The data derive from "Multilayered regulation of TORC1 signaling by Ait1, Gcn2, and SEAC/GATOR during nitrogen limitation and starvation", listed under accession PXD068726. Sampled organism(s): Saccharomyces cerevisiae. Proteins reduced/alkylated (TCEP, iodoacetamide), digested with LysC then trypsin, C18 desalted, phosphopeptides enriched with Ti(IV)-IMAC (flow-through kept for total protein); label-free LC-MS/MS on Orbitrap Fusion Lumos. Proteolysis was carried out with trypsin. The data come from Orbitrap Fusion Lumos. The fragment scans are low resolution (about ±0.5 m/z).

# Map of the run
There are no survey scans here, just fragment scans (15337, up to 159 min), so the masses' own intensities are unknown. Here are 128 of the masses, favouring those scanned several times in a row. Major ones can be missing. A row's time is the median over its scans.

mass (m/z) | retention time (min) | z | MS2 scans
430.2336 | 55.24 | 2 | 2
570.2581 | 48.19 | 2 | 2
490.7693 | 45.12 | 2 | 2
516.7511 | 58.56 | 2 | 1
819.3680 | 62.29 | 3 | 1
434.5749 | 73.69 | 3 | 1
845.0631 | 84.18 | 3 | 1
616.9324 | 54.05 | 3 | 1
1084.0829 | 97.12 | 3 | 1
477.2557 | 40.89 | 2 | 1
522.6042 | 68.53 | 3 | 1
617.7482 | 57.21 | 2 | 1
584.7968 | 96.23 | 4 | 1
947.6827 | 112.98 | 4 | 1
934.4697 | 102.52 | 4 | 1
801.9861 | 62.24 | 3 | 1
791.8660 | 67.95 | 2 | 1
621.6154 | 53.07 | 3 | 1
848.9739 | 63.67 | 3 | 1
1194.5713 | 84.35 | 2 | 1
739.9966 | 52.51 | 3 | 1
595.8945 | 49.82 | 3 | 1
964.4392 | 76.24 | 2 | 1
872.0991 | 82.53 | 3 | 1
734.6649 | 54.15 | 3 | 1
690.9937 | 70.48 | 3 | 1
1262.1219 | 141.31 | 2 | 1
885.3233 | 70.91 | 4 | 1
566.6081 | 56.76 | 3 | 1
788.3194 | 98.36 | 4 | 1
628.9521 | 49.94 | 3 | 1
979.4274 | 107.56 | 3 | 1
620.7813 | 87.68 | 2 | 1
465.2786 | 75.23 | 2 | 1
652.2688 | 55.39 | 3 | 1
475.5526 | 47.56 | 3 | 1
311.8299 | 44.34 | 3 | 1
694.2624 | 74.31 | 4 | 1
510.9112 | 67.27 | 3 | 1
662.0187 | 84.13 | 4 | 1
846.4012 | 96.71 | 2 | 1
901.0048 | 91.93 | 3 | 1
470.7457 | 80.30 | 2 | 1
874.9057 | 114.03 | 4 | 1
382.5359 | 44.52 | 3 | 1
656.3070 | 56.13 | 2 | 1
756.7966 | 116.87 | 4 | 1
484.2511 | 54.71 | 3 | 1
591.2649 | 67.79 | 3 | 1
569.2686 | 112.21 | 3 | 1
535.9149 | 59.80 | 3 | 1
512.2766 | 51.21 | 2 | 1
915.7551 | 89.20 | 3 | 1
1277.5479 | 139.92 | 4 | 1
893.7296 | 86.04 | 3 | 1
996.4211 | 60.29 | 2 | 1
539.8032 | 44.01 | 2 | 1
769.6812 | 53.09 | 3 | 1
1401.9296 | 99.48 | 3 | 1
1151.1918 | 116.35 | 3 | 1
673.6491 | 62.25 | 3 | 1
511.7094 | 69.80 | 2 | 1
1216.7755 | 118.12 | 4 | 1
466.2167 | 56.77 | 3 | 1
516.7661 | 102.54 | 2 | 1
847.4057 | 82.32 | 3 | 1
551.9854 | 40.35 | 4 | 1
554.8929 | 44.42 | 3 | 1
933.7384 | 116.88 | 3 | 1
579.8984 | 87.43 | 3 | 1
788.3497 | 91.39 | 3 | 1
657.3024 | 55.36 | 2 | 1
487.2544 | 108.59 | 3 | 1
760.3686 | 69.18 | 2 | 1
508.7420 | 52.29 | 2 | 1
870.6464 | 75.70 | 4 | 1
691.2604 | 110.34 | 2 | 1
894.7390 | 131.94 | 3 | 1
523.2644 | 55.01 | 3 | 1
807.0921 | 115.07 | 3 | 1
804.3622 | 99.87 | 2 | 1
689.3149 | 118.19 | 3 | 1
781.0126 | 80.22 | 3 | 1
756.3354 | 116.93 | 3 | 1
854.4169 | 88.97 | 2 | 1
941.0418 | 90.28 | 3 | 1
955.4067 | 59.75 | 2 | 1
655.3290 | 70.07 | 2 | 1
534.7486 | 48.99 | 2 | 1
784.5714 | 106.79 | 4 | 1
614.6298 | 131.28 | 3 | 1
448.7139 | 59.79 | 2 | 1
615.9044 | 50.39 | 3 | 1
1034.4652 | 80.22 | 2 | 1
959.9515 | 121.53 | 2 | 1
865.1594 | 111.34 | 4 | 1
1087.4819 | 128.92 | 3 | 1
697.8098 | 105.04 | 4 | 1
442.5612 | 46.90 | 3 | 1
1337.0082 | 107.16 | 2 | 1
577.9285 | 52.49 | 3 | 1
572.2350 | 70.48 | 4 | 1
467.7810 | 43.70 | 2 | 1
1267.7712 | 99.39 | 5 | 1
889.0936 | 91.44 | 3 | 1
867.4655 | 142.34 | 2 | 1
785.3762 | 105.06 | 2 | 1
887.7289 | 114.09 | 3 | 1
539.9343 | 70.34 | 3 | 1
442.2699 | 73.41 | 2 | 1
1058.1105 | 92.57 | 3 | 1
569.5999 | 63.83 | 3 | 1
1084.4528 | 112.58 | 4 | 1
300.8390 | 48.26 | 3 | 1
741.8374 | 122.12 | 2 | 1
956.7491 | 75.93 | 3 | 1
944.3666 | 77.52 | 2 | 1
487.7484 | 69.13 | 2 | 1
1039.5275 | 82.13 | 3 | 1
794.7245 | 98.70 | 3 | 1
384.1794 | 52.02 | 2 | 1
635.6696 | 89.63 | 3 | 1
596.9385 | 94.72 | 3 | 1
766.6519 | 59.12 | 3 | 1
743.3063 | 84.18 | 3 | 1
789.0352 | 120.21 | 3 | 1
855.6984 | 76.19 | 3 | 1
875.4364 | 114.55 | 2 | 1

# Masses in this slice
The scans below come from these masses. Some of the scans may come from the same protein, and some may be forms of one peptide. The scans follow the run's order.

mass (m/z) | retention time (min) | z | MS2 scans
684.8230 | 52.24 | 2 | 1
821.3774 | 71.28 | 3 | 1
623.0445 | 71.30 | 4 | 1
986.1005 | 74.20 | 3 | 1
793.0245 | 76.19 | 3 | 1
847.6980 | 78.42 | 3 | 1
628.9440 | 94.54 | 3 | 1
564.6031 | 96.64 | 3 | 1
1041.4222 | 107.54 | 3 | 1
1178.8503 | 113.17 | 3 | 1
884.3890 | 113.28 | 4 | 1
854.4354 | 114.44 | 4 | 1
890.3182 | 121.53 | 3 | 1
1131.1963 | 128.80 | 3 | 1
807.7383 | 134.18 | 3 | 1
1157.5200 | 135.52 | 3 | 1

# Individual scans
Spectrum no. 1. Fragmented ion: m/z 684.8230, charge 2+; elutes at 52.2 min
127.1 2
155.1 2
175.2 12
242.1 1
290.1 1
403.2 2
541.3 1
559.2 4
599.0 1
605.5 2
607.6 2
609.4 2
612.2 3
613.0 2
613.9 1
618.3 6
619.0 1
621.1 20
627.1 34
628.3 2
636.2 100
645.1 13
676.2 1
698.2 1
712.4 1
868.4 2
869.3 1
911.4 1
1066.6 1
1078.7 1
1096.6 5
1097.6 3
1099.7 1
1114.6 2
ID: GPSTNVRSS(+79.97)LDR
Assignment confidence: weak
Competing matches: GPSTNVRS(+79.97)SLDR - weak
The fragments leave the site open.
From: Phospholipid-transporting ATPase DNF1 (DNF1, P32660)
Matched peaks (best match):
175.2,y1
636.2,p-H3PO4(2+)
868.4,b9-H3PO4
869.3,b9-H3PO4 M+1
1096.6,b11-H3PO4
1097.6,b11-H3PO4 M+1

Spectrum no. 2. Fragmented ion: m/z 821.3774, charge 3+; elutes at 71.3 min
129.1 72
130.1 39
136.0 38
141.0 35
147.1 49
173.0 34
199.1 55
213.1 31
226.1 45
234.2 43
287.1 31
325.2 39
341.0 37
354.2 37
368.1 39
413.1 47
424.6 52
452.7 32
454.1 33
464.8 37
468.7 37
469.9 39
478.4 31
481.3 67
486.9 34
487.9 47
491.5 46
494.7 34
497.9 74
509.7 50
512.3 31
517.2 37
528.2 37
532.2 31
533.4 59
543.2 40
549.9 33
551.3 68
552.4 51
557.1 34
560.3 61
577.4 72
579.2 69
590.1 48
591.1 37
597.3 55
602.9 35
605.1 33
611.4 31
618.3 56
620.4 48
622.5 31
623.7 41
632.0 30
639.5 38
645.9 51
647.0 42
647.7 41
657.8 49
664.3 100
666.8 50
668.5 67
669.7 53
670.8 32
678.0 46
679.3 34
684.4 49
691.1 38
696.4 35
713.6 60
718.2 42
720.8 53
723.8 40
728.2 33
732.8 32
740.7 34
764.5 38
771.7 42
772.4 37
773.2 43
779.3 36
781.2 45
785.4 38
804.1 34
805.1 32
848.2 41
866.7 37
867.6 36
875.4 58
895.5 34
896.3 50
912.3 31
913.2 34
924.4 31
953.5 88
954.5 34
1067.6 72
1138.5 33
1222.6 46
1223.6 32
ID: KGS(+79.97)IIGDNQQTTANSSDSPTMTK picked at isotope +1
Assignment confidence: strong
From: Serine/threonine-protein kinase RIM15 (RIM15, P43565)
Matched peaks:
147.1,y1
325.2,a3
577.4,y5
620.4,y12(2+)
664.3,y6
779.3,y7
953.5,y9
954.5,y9 M+1
1067.6,y10
1138.5,y11 or y21(2+)
1222.6,b11
1223.6,b11 M+1

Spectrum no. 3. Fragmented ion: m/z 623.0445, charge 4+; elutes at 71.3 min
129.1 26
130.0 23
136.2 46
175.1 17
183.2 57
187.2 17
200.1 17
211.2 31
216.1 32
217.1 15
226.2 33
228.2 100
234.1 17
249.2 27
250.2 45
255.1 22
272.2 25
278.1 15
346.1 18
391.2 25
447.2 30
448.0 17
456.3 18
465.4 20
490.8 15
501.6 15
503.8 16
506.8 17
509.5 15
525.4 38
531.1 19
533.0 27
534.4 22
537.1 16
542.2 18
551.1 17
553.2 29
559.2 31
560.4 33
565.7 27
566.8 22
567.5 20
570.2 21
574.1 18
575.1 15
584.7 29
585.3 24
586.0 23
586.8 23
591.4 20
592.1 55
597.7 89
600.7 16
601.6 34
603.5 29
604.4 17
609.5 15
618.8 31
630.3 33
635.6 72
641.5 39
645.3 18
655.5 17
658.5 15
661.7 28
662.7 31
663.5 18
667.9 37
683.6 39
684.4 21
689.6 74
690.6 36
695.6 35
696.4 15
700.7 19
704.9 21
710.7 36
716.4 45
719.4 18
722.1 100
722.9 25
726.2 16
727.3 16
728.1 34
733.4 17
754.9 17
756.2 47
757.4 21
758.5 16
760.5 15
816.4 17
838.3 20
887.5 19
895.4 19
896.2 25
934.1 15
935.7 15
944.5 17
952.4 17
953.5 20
ID: LNYLNS(+79.97)SKRSS(+79.97)VSHGNEAIPR
Assignment confidence: very weak
Competing matches: LNYLNSS(+79.97)KRSS(+79.97)VSHGNEAIPR - very weak; LNYLNS(+79.97)SKRS(+79.97)SVSHGNEAIPR - very weak; LNYLNSS(+79.97)KRS(+79.97)SVSHGNEAIPR - very weak
The fragments leave the site open.
From: Vacuolar amino acid transporter 4 (AVT4, P50944), if the peptide is right
Matched peaks (best match):
136.2,imm Y
175.1,y1
200.1,a2
228.2,b2
272.2,y2
391.2,b3
456.3,y4
585.3,y5
597.7,b15(3+)
618.8,p-H2O(4+)
756.2,y7
757.4,y7 M+1
896.2,b15(2+)

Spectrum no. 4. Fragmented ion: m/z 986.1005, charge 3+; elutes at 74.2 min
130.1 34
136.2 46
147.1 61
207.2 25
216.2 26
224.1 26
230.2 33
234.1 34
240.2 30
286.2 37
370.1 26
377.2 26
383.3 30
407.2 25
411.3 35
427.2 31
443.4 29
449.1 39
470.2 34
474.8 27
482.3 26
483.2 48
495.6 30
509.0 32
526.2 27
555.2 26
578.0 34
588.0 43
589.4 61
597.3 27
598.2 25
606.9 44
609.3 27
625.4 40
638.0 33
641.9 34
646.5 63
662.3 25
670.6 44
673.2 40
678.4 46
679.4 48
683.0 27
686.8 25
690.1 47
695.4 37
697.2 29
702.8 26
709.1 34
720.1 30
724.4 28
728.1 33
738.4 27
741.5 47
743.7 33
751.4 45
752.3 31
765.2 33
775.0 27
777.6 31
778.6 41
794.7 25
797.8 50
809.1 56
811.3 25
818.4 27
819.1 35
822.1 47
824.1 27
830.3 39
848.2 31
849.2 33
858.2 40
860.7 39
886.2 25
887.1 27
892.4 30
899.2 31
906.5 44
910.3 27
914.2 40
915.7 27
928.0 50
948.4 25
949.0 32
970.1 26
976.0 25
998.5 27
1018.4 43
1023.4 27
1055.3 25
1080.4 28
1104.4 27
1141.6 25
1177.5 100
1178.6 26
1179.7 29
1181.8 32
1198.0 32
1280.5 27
ID: RT(+79.97)SSASLMGSSSDGSVSTPGSNASNTTSGGK picked at isotope +1
Assignment confidence: very weak
Competing matches: RTS(+79.97)SASLMGSSSDGSVSTPGSNASNTTSGGK picked at isotope +1 - very weak; RTSSAS(+79.97)LMGSSSDGSVSTPGSNASNTTSGGK picked at isotope +1 - very weak; RTSS(+79.97)ASLMGSSSDGSVSTPGSNASNTTSGGK picked at isotope +1 - very weak
The fragments leave the site open.
From: Serine/threonine-protein kinase RIM15 (RIM15, P43565), if the peptide is right
Matched peaks (best match):
147.1,y1
240.2,b2-H3PO4
407.2,b3-H2O
449.1,y5
555.2,a5
625.4,b13-H3PO4(2+)
697.2,b15-H3PO4(2+)
702.8,b14(2+)
751.4,y8
914.2,b8
1018.4,b22-H3PO4(2+)
1023.4,y11
1080.4,y12
1177.5,y13
1178.6,y13 M+1

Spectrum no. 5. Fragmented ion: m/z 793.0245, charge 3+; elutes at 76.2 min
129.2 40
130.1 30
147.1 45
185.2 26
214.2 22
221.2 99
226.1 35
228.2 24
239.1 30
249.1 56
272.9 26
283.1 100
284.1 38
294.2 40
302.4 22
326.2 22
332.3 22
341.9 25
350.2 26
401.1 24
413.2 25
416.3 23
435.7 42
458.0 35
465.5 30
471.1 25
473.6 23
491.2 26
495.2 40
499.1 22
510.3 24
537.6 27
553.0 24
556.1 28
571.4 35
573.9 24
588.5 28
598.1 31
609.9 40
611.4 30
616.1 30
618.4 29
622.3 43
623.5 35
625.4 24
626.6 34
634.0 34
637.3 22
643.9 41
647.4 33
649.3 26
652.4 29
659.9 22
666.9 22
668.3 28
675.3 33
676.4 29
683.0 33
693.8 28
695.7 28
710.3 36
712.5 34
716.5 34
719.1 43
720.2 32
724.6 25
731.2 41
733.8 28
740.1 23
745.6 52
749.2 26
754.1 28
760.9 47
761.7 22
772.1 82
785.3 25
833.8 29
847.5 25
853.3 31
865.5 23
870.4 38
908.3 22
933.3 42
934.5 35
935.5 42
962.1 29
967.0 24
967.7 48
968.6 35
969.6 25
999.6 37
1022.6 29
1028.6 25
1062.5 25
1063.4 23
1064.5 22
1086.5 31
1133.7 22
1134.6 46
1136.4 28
ID: RGSPS(+79.97)FGNLASHSM(+15.99)QQTNSFK
Assignment confidence: very weak
Competing matches: RGS(+79.97)PSFGNLASHSM(+15.99)QQTNSFK - very weak; RGSPSFGNLAS(+79.97)HSM(+15.99)QQTNSFK - very weak
The fragments leave the site open.
From: Serine/threonine-protein kinase RIM15 (RIM15, P43565), if the peptide is right
Matched peaks (best match):
129.2,a1 or y1-H2O
147.1,y1
214.2,b2
294.2,y2
495.2,y4
499.1,y13(3+) or b9(2+)
556.1,y15(3+)
785.3,b8-H3PO4
833.8,y15(2+)
999.6,y8
1086.5,y9

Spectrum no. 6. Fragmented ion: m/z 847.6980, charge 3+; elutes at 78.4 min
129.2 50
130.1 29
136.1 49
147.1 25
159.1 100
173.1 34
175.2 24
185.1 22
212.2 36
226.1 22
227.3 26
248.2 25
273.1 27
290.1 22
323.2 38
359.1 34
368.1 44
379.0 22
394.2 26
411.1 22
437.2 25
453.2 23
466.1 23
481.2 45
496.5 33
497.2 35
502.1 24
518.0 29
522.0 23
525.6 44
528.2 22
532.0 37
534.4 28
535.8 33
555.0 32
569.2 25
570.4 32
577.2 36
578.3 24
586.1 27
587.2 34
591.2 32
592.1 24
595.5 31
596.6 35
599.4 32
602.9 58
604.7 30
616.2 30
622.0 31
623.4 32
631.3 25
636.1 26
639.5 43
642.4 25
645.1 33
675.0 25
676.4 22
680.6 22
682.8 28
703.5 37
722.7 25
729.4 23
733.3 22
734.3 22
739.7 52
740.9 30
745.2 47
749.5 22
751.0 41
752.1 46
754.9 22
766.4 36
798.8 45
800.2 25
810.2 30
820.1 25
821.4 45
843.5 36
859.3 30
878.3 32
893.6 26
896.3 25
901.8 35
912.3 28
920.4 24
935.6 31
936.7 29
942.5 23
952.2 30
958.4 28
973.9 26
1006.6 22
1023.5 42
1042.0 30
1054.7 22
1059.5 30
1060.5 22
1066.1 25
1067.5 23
ID: KGS(+79.97)IIGDNQQTTANSSDS(+79.97)PTMTK
Assignment confidence: moderate
Competing matches: KGS(+79.97)IIGDNQQT(+79.97)TANSSDSPTMTK - very weak
The fragments leave the site open.
From: Serine/threonine-protein kinase RIM15 (RIM15, P43565)
Matched peaks (best match):
147.1,y1
248.2,y2
290.1,b5(2+)
368.1,b4-H3PO4
466.1,b4
577.2,y5
636.1,b6
733.3,b7-H2O
734.3,b7-NH3
749.5,b15-H3PO4(2+)
754.9,b14(2+)
798.8,b15(2+)
859.3,y7
896.3,y16(2+)
1023.5,b10-H3PO4

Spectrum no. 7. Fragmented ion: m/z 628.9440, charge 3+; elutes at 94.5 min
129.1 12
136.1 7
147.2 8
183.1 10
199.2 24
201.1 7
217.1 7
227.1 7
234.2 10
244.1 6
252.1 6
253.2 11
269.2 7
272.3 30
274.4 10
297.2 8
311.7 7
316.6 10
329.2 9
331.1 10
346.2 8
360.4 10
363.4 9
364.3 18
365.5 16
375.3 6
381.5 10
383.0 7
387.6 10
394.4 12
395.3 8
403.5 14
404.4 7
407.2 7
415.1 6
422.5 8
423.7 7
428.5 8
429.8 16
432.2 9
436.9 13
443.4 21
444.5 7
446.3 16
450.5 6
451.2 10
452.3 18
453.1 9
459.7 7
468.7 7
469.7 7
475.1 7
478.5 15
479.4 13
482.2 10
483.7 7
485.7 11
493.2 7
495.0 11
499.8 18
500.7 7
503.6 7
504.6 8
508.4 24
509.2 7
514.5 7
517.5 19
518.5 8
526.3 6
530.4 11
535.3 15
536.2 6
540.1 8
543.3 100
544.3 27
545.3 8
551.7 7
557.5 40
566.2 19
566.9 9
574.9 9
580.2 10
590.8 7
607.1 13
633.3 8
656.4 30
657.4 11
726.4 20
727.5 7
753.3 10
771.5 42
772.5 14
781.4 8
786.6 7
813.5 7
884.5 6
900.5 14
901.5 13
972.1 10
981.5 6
ID: DRS(+79.97)HGSS(+79.97)NIDLPASLR
Assignment confidence: weak
Competing matches: DRS(+79.97)HGS(+79.97)SNIDLPASLR - very weak; DRSHGS(+79.97)S(+79.97)NIDLPASLR - very weak
The fragments leave the site open.
From: Serine/threonine-protein kinase RIM15 (RIM15, P43565)
Matched peaks (best match):
272.3,b2 or y5(2+)
311.7,b6-H3PO4(2+)
375.3,y3
446.3,y4
452.3,b8-H3PO4(2+)
499.8,y9(2+)
526.3,y5-NH3
535.3,b5-H3PO4
536.2,b5-H3PO4 M+1
543.3,y5
544.3,y5 M+1
557.5,b9(2+)
566.2,b10-H3PO4(2+)
633.3,b5
656.4,y6
657.4,y6 M+1
771.5,y7
772.5,y7 M+1
884.5,y8

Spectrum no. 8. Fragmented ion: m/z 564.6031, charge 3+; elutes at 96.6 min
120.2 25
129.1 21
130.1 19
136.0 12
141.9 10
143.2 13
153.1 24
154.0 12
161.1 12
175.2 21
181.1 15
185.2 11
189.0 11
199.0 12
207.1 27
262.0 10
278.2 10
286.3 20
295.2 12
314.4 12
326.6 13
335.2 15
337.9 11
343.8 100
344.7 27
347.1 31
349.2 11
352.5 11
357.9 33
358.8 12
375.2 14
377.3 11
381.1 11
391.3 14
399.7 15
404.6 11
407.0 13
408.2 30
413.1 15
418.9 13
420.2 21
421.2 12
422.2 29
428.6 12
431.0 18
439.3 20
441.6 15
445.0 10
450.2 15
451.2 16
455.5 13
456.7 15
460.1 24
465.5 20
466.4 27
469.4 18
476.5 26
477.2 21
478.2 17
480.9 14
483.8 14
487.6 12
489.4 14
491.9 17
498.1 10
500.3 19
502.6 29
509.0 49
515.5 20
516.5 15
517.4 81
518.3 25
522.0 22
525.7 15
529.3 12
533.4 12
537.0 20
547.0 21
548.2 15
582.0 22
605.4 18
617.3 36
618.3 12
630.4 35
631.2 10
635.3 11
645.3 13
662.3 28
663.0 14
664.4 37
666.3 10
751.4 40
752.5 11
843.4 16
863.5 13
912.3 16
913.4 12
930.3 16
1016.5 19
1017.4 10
ID: YREVS(+79.97)PESFGLTAR
Assignment confidence: moderate
From: Protein KRI1 (KRI1, P42846), if the peptide is right
Matched peaks:
175.2,y1
347.1,y3
357.9,b6-H3PO4(2+)
422.2,b7-H3PO4(2+)
489.4,y9(2+)
500.3,y5-NH3
517.4,y5
518.3,y5 M+1
664.4,y6
751.4,y7
752.5,y7 M+1
843.4,b7-H3PO4

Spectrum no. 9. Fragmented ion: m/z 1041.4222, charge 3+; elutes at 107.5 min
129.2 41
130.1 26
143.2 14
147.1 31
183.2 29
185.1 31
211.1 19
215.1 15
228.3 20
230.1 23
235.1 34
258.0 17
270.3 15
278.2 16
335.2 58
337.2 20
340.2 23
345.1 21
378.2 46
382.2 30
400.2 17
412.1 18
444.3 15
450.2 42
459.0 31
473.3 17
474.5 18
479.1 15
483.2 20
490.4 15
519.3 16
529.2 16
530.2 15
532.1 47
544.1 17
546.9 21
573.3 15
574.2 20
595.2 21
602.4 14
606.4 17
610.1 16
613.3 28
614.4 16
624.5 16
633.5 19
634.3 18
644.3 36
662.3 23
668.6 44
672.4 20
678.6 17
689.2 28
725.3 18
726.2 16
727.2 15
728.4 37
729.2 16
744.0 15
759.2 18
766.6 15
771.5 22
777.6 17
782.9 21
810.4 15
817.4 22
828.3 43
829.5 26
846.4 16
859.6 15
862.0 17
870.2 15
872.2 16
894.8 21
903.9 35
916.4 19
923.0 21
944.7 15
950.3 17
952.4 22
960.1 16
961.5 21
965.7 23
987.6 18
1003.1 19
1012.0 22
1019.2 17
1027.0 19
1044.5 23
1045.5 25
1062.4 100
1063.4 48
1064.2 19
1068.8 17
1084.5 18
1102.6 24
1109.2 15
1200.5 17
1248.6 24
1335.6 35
ID: LNN(+0.98)GS(+79.97)GTFDDVELDNDSGEPHTNYDGMK
Assignment confidence: strong
From: Phospholipid-transporting ATPase DNF1 (DNF1, P32660)
Matched peaks:
129.2,y1-H2O
147.1,y1
211.1,b2-NH3
278.2,y2
335.2,y3
382.2,b4-H2O
400.2,b4
450.2,y4
483.2,y8(2+)
613.3,y5
725.3,b7
782.9,y14(2+)
810.4,y7-H2O
828.3,y7
961.5,y17(2+)
1044.5,y9-H2O
1045.5,y9-NH3
1062.4,y9
1063.4,y9 M+1
1248.6,y11
1335.6,y12

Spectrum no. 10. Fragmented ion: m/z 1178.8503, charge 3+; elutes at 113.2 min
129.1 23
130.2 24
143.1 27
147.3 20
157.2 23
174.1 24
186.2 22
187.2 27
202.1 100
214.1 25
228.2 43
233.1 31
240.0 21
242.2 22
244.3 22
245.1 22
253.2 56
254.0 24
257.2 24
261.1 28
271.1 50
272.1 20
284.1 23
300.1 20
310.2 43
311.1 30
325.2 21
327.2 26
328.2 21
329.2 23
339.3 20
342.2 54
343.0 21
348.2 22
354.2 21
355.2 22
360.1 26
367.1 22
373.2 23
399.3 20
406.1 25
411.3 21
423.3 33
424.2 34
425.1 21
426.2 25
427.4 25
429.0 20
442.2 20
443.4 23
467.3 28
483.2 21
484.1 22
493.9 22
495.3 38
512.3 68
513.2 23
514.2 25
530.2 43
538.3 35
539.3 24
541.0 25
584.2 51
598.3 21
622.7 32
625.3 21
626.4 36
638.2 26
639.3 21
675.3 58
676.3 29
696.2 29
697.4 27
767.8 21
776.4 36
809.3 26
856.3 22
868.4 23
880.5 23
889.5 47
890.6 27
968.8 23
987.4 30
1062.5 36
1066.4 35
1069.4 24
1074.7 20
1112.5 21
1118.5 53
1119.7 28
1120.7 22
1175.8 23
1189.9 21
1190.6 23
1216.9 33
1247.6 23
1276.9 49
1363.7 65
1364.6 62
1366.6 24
ID: NSSASTIAAANVDS(+79.97)DDDETNLSSAGGDITHDIYK
Assignment confidence: weak
Competing matches: NSSASTIAAANVDSDDDET(+79.97)NLSSAGGDITHDIYK - very weak; NSSAST(+79.97)IAAANVDSDDDETNLSSAGGDITHDIYK - very weak; NSSAS(+79.97)TIAAANVDSDDDETNLSSAGGDITHDIYK - very weak
The fragments leave the site open.
From: Vacuolar amino acid transporter 4 (AVT4, P50944), if the peptide is right
Matched peaks (best match):
147.3,y1
174.1,a2
202.1,b2
261.1,a3
271.1,b3-H2O
310.2,y2
360.1,b4
423.3,y3
538.3,y4
675.3,y5
676.3,y5 M+1
776.4,y6
889.5,y7
890.6,y7 M+1
968.8,y18(2+)
1118.5,y10
1363.7,y13
1364.6,y13 M+1
1366.6,y25(2+)

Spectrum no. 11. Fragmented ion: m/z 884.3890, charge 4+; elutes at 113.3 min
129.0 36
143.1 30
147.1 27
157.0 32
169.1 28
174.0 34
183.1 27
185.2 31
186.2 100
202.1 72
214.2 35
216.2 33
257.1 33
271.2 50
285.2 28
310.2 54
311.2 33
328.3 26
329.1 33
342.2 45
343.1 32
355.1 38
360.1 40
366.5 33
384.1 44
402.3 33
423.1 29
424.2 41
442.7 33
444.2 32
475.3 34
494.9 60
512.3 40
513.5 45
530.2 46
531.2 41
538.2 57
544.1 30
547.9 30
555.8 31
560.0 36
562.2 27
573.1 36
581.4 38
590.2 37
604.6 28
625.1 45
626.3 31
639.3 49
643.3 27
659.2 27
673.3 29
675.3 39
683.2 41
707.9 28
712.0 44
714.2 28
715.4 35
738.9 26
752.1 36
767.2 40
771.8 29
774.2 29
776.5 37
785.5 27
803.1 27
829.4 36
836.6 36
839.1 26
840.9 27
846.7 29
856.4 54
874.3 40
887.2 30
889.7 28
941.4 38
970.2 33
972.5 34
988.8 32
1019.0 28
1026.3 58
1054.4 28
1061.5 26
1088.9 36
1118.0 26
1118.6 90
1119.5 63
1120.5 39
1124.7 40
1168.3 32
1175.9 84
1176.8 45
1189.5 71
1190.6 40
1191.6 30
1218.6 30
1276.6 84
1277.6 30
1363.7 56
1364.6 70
ID: NSSASTIAAANVDS(+79.97)DDDETNLSSAGGDITHDIYK
Assignment confidence: strong
Competing matches: NSSASTIAAANVDSDDDET(+79.97)NLSSAGGDITHDIYK - very weak
The fragments leave the site open.
From: Vacuolar amino acid transporter 4 (AVT4, P50944)
Matched peaks (best match):
147.1,y1
174.0,a2
202.1,b2
271.2,b3-H2O
310.2,y2
342.2,b4-H2O
360.1,b4
423.1,y3
538.2,y4
643.3,b7-H2O
675.3,y5
738.9,y14(2+)
776.5,y6
846.7,y16(2+)
856.4,b10-H2O
874.3,b10
889.7,y7
1061.5,y9
1118.0,y21-H3PO4(2+)
1118.6,y10
1119.5,y10 M+1
1124.7,b23-H3PO4(2+)
1189.5,y11
1190.6,y11 M+1
1276.6,y12
1277.6,y12 M+1
1363.7,y13

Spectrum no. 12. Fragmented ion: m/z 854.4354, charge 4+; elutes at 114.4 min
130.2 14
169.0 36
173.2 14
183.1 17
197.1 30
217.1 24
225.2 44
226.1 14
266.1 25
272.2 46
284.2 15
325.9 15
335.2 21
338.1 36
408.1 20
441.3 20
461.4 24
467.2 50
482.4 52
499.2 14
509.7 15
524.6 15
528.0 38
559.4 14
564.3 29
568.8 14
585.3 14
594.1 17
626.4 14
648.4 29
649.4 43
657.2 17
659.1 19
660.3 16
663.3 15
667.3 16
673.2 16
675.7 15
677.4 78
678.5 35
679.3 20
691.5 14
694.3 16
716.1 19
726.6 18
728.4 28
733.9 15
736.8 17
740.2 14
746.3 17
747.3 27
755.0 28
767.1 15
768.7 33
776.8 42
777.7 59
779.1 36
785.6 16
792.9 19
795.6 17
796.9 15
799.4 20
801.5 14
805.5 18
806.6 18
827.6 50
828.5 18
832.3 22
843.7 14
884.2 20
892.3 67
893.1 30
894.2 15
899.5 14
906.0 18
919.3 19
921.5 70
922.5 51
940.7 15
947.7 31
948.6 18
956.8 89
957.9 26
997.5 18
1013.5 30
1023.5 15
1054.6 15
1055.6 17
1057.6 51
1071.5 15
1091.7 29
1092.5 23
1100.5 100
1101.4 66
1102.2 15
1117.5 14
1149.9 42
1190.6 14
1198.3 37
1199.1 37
ID: SHLEPIPFPVSSIEETPTANDIRHPS(+79.97)PLPR picked at isotope +1
Assignment confidence: very strong
From: Serine/threonine-protein kinase RIM15 (RIM15, P43565)
Matched peaks:
197.1,a2
225.2,b2
272.2,y2
338.1,b3
461.4,b8(2+)
467.2,b4
482.4,y4
528.0,y9-H3PO4(2+)
559.4,b10(2+)
564.3,b5
648.4,y6-H3PO4
649.4,y5
677.4,b6
678.5,b6 M+1
691.5,y11(2+)
728.4,y6-H2O or y13-H3PO4(2+)
746.3,y6
785.6,y7-H3PO4
827.6,y15-H3PO4(2+)
921.5,b8
922.5,b8 M+1
1054.6,y9-H3PO4
1117.5,b10
1198.3,y22-H3PO4(2+) or y21(2+)

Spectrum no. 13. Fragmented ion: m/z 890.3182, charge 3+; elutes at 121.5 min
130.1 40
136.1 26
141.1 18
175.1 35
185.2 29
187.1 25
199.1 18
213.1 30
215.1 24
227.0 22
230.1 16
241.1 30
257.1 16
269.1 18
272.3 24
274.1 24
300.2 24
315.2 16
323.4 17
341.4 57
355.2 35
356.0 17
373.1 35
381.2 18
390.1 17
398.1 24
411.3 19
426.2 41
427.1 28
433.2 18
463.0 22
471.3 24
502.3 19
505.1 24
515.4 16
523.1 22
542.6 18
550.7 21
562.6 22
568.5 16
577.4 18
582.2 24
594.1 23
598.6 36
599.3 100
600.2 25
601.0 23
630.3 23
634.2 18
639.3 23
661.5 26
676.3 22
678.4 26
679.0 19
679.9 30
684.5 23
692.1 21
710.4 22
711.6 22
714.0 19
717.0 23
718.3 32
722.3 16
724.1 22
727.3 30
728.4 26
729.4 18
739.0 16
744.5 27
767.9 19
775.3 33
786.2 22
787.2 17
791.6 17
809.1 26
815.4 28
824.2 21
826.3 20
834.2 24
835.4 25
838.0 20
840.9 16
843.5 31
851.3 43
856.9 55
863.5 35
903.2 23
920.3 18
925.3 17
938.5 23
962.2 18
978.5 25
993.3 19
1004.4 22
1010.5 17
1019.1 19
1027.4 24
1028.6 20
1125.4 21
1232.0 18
ID: unknown

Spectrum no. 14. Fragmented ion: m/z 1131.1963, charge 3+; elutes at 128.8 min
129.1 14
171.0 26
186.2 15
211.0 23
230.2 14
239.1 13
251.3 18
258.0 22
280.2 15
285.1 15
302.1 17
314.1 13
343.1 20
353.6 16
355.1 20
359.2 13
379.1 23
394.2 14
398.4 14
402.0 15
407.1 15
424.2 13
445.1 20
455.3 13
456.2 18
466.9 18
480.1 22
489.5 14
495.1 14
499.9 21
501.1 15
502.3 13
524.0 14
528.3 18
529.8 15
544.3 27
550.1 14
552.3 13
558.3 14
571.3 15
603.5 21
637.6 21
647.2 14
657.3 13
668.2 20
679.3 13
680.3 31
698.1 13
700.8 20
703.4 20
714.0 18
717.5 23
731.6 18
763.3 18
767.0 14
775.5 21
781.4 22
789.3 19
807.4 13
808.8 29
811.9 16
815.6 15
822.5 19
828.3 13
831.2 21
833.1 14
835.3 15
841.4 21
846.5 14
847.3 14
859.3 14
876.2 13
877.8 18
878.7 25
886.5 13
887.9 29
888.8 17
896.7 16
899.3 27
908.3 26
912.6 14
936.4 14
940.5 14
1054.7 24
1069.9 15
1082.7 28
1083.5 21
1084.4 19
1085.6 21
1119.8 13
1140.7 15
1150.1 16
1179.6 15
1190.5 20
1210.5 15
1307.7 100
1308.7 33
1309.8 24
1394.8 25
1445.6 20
ID: QETWMTS(+79.97)PKETQDLLQSPQFQQAQTFGR picked at isotope +1
Assignment confidence: weak
Competing matches: QETWMTSPKETQDLLQS(+79.97)PQFQQAQTFGR picked at isotope +1 - very weak; QETWMTSPKET(+79.97)QDLLQSPQFQQAQTFGR picked at isotope +1 - very weak; QETWMT(+79.97)SPKETQDLLQSPQFQQAQTFGR picked at isotope +1 - very weak
The fragments leave the site open.
From: Phospholipid-transporting ATPase DNF1 (DNF1, P32660)
Matched peaks (best match):
258.0,b2
359.2,b3
379.1,y3
480.1,y4
679.3,y6
807.4,y7
878.7,b14(2+)
1179.6,b20-H3PO4(2+)
1210.5,y10
1307.7,y11 or y22(2+)
1394.8,y12

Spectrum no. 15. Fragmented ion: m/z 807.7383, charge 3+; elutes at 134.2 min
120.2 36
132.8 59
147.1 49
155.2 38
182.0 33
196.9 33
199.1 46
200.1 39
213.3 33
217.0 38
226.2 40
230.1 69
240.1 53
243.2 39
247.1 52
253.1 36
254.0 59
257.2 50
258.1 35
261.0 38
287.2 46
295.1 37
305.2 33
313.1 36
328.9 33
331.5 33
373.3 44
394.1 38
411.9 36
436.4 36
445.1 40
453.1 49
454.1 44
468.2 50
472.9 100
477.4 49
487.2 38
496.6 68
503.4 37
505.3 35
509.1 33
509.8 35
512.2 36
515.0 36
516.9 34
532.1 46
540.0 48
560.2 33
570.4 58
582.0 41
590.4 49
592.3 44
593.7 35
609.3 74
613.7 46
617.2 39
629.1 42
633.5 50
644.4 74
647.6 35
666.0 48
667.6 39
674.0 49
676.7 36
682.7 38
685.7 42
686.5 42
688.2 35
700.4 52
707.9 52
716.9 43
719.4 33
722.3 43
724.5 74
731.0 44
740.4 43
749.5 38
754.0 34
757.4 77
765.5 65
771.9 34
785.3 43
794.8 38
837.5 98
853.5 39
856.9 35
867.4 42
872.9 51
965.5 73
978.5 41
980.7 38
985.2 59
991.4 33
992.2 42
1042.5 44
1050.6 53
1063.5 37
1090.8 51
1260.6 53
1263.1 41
ID: ARTSLDLPGVTNAAS(+79.97)LIGTQQNN
Assignment confidence: very weak
Competing matches: ARTSLDLPGVT(+79.97)NAASLIGTQQNN - very weak; ARTSLDLPGVTNAASLIGT(+79.97)QQNN - very weak; ARTS(+79.97)LDLPGVTNAASLIGTQQNN - very weak
The fragments leave the site open.
From: Phospholipid-transporting ATPase DNF1 (DNF1, P32660)
Matched peaks (best match):
247.1,y2
644.4,b6
757.4,b7

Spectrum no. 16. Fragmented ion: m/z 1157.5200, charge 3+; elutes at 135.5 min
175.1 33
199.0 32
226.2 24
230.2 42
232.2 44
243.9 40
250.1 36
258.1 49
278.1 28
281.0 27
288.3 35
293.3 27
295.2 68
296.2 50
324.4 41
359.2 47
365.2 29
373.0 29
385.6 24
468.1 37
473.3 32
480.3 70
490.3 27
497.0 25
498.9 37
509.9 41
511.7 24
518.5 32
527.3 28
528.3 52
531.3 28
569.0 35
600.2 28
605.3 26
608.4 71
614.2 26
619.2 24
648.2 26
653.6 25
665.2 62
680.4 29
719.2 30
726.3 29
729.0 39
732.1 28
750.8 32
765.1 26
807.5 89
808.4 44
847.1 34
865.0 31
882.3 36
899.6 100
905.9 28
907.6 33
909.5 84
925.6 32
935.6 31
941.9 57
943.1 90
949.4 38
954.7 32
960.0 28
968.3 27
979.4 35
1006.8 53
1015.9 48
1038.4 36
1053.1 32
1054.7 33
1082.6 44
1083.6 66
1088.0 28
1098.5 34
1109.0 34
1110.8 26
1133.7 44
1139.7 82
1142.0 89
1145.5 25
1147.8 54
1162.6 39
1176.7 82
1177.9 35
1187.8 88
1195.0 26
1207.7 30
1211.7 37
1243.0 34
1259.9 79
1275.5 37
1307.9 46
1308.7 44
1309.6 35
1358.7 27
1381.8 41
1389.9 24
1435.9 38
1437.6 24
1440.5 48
ID: QETWMTS(+79.97)PKETQDLLQS(+79.97)PQFQQAQTFGR
Assignment confidence: weak
Competing matches: QETWMT(+79.97)S(+79.97)PKETQDLLQSPQFQQAQTFGR - very weak; QETWMTSPKET(+79.97)QDLLQS(+79.97)PQFQQAQTFGR - very weak; QETWMT(+79.97)SPKETQDLLQS(+79.97)PQFQQAQTFGR - very weak
The fragments leave the site open.
From: Phospholipid-transporting ATPase DNF1 (DNF1, P32660), if the peptide is right
Matched peaks (best match):
175.1,y1
230.2,a2
232.2,y2
258.1,b2
359.2,b3
480.3,y4
527.3,b4-H2O
608.4,y5
807.5,y7
808.4,y7 M+1
935.6,y8
1082.6,y9
1195.0,b19(2+)

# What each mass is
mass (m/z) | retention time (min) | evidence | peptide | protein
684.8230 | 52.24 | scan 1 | GPSTNVRSS(+79.97)LDR (site uncertain) | DNF1
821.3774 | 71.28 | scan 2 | KGS(+79.97)IIGDNQQTTANSSDSPTMTK picked at isotope +1 | RIM15
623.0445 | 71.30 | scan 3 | LNYLNS(+79.97)SKRSS(+79.97)VSHGNEAIPR (only a guess) | AVT4, if the peptide is right
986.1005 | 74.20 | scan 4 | RT(+79.97)SSASLMGSSSDGSVSTPGSNASNTTSGGK picked at isotope +1 (only a guess) | RIM15, if the peptide is right
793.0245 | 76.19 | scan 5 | RGSPS(+79.97)FGNLASHSM(+15.99)QQTNSFK (only a guess) | RIM15, if the peptide is right
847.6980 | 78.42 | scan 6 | KGS(+79.97)IIGDNQQTTANSSDS(+79.97)PTMTK (site uncertain) | RIM15
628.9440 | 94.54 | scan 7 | DRS(+79.97)HGSS(+79.97)NIDLPASLR (site uncertain) | RIM15
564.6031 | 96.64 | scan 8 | YREVS(+79.97)PESFGLTAR (uncertain) | KRI1, if the peptide is right
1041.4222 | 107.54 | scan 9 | LNN(+0.98)GS(+79.97)GTFDDVELDNDSGEPHTNYDGMK | DNF1
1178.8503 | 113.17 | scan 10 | NSSASTIAAANVDS(+79.97)DDDETNLSSAGGDITHDIYK (only a guess) | AVT4, if the peptide is right
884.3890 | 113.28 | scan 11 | NSSASTIAAANVDS(+79.97)DDDETNLSSAGGDITHDIYK (site uncertain) | AVT4
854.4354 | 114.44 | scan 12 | SHLEPIPFPVSSIEETPTANDIRHPS(+79.97)PLPR picked at isotope +1 | RIM15
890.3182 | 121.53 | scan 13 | unlabelled | -
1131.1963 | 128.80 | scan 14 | QETWMTS(+79.97)PKETQDLLQSPQFQQAQTFGR picked at isotope +1 (site uncertain) | DNF1
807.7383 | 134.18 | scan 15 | ARTSLDLPGVTNAAS(+79.97)LIGTQQNN (site uncertain) | DNF1
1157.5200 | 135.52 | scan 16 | QETWMTS(+79.97)PKETQDLLQS(+79.97)PQFQQAQTFGR (only a guess) | DNF1, if the peptide is right

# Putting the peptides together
- Scans 1, 9, 14 and 15: 4 peptides of Phospholipid-transporting ATPase DNF1 (DNF1, P32660). These scans cover residues 88-115, 1490-1529 and 1549-1571 of its 1571 residues. Scan 16 may belong here too.
- Scans 2, 6, 7 and 12: 3 peptides of Serine/threonine-protein kinase RIM15 (RIM15, P43565). These scans cover residues 515-544, 1042-1057 and 1540-1562 of its 1770 residues. Scans 4 and 5 may belong here too.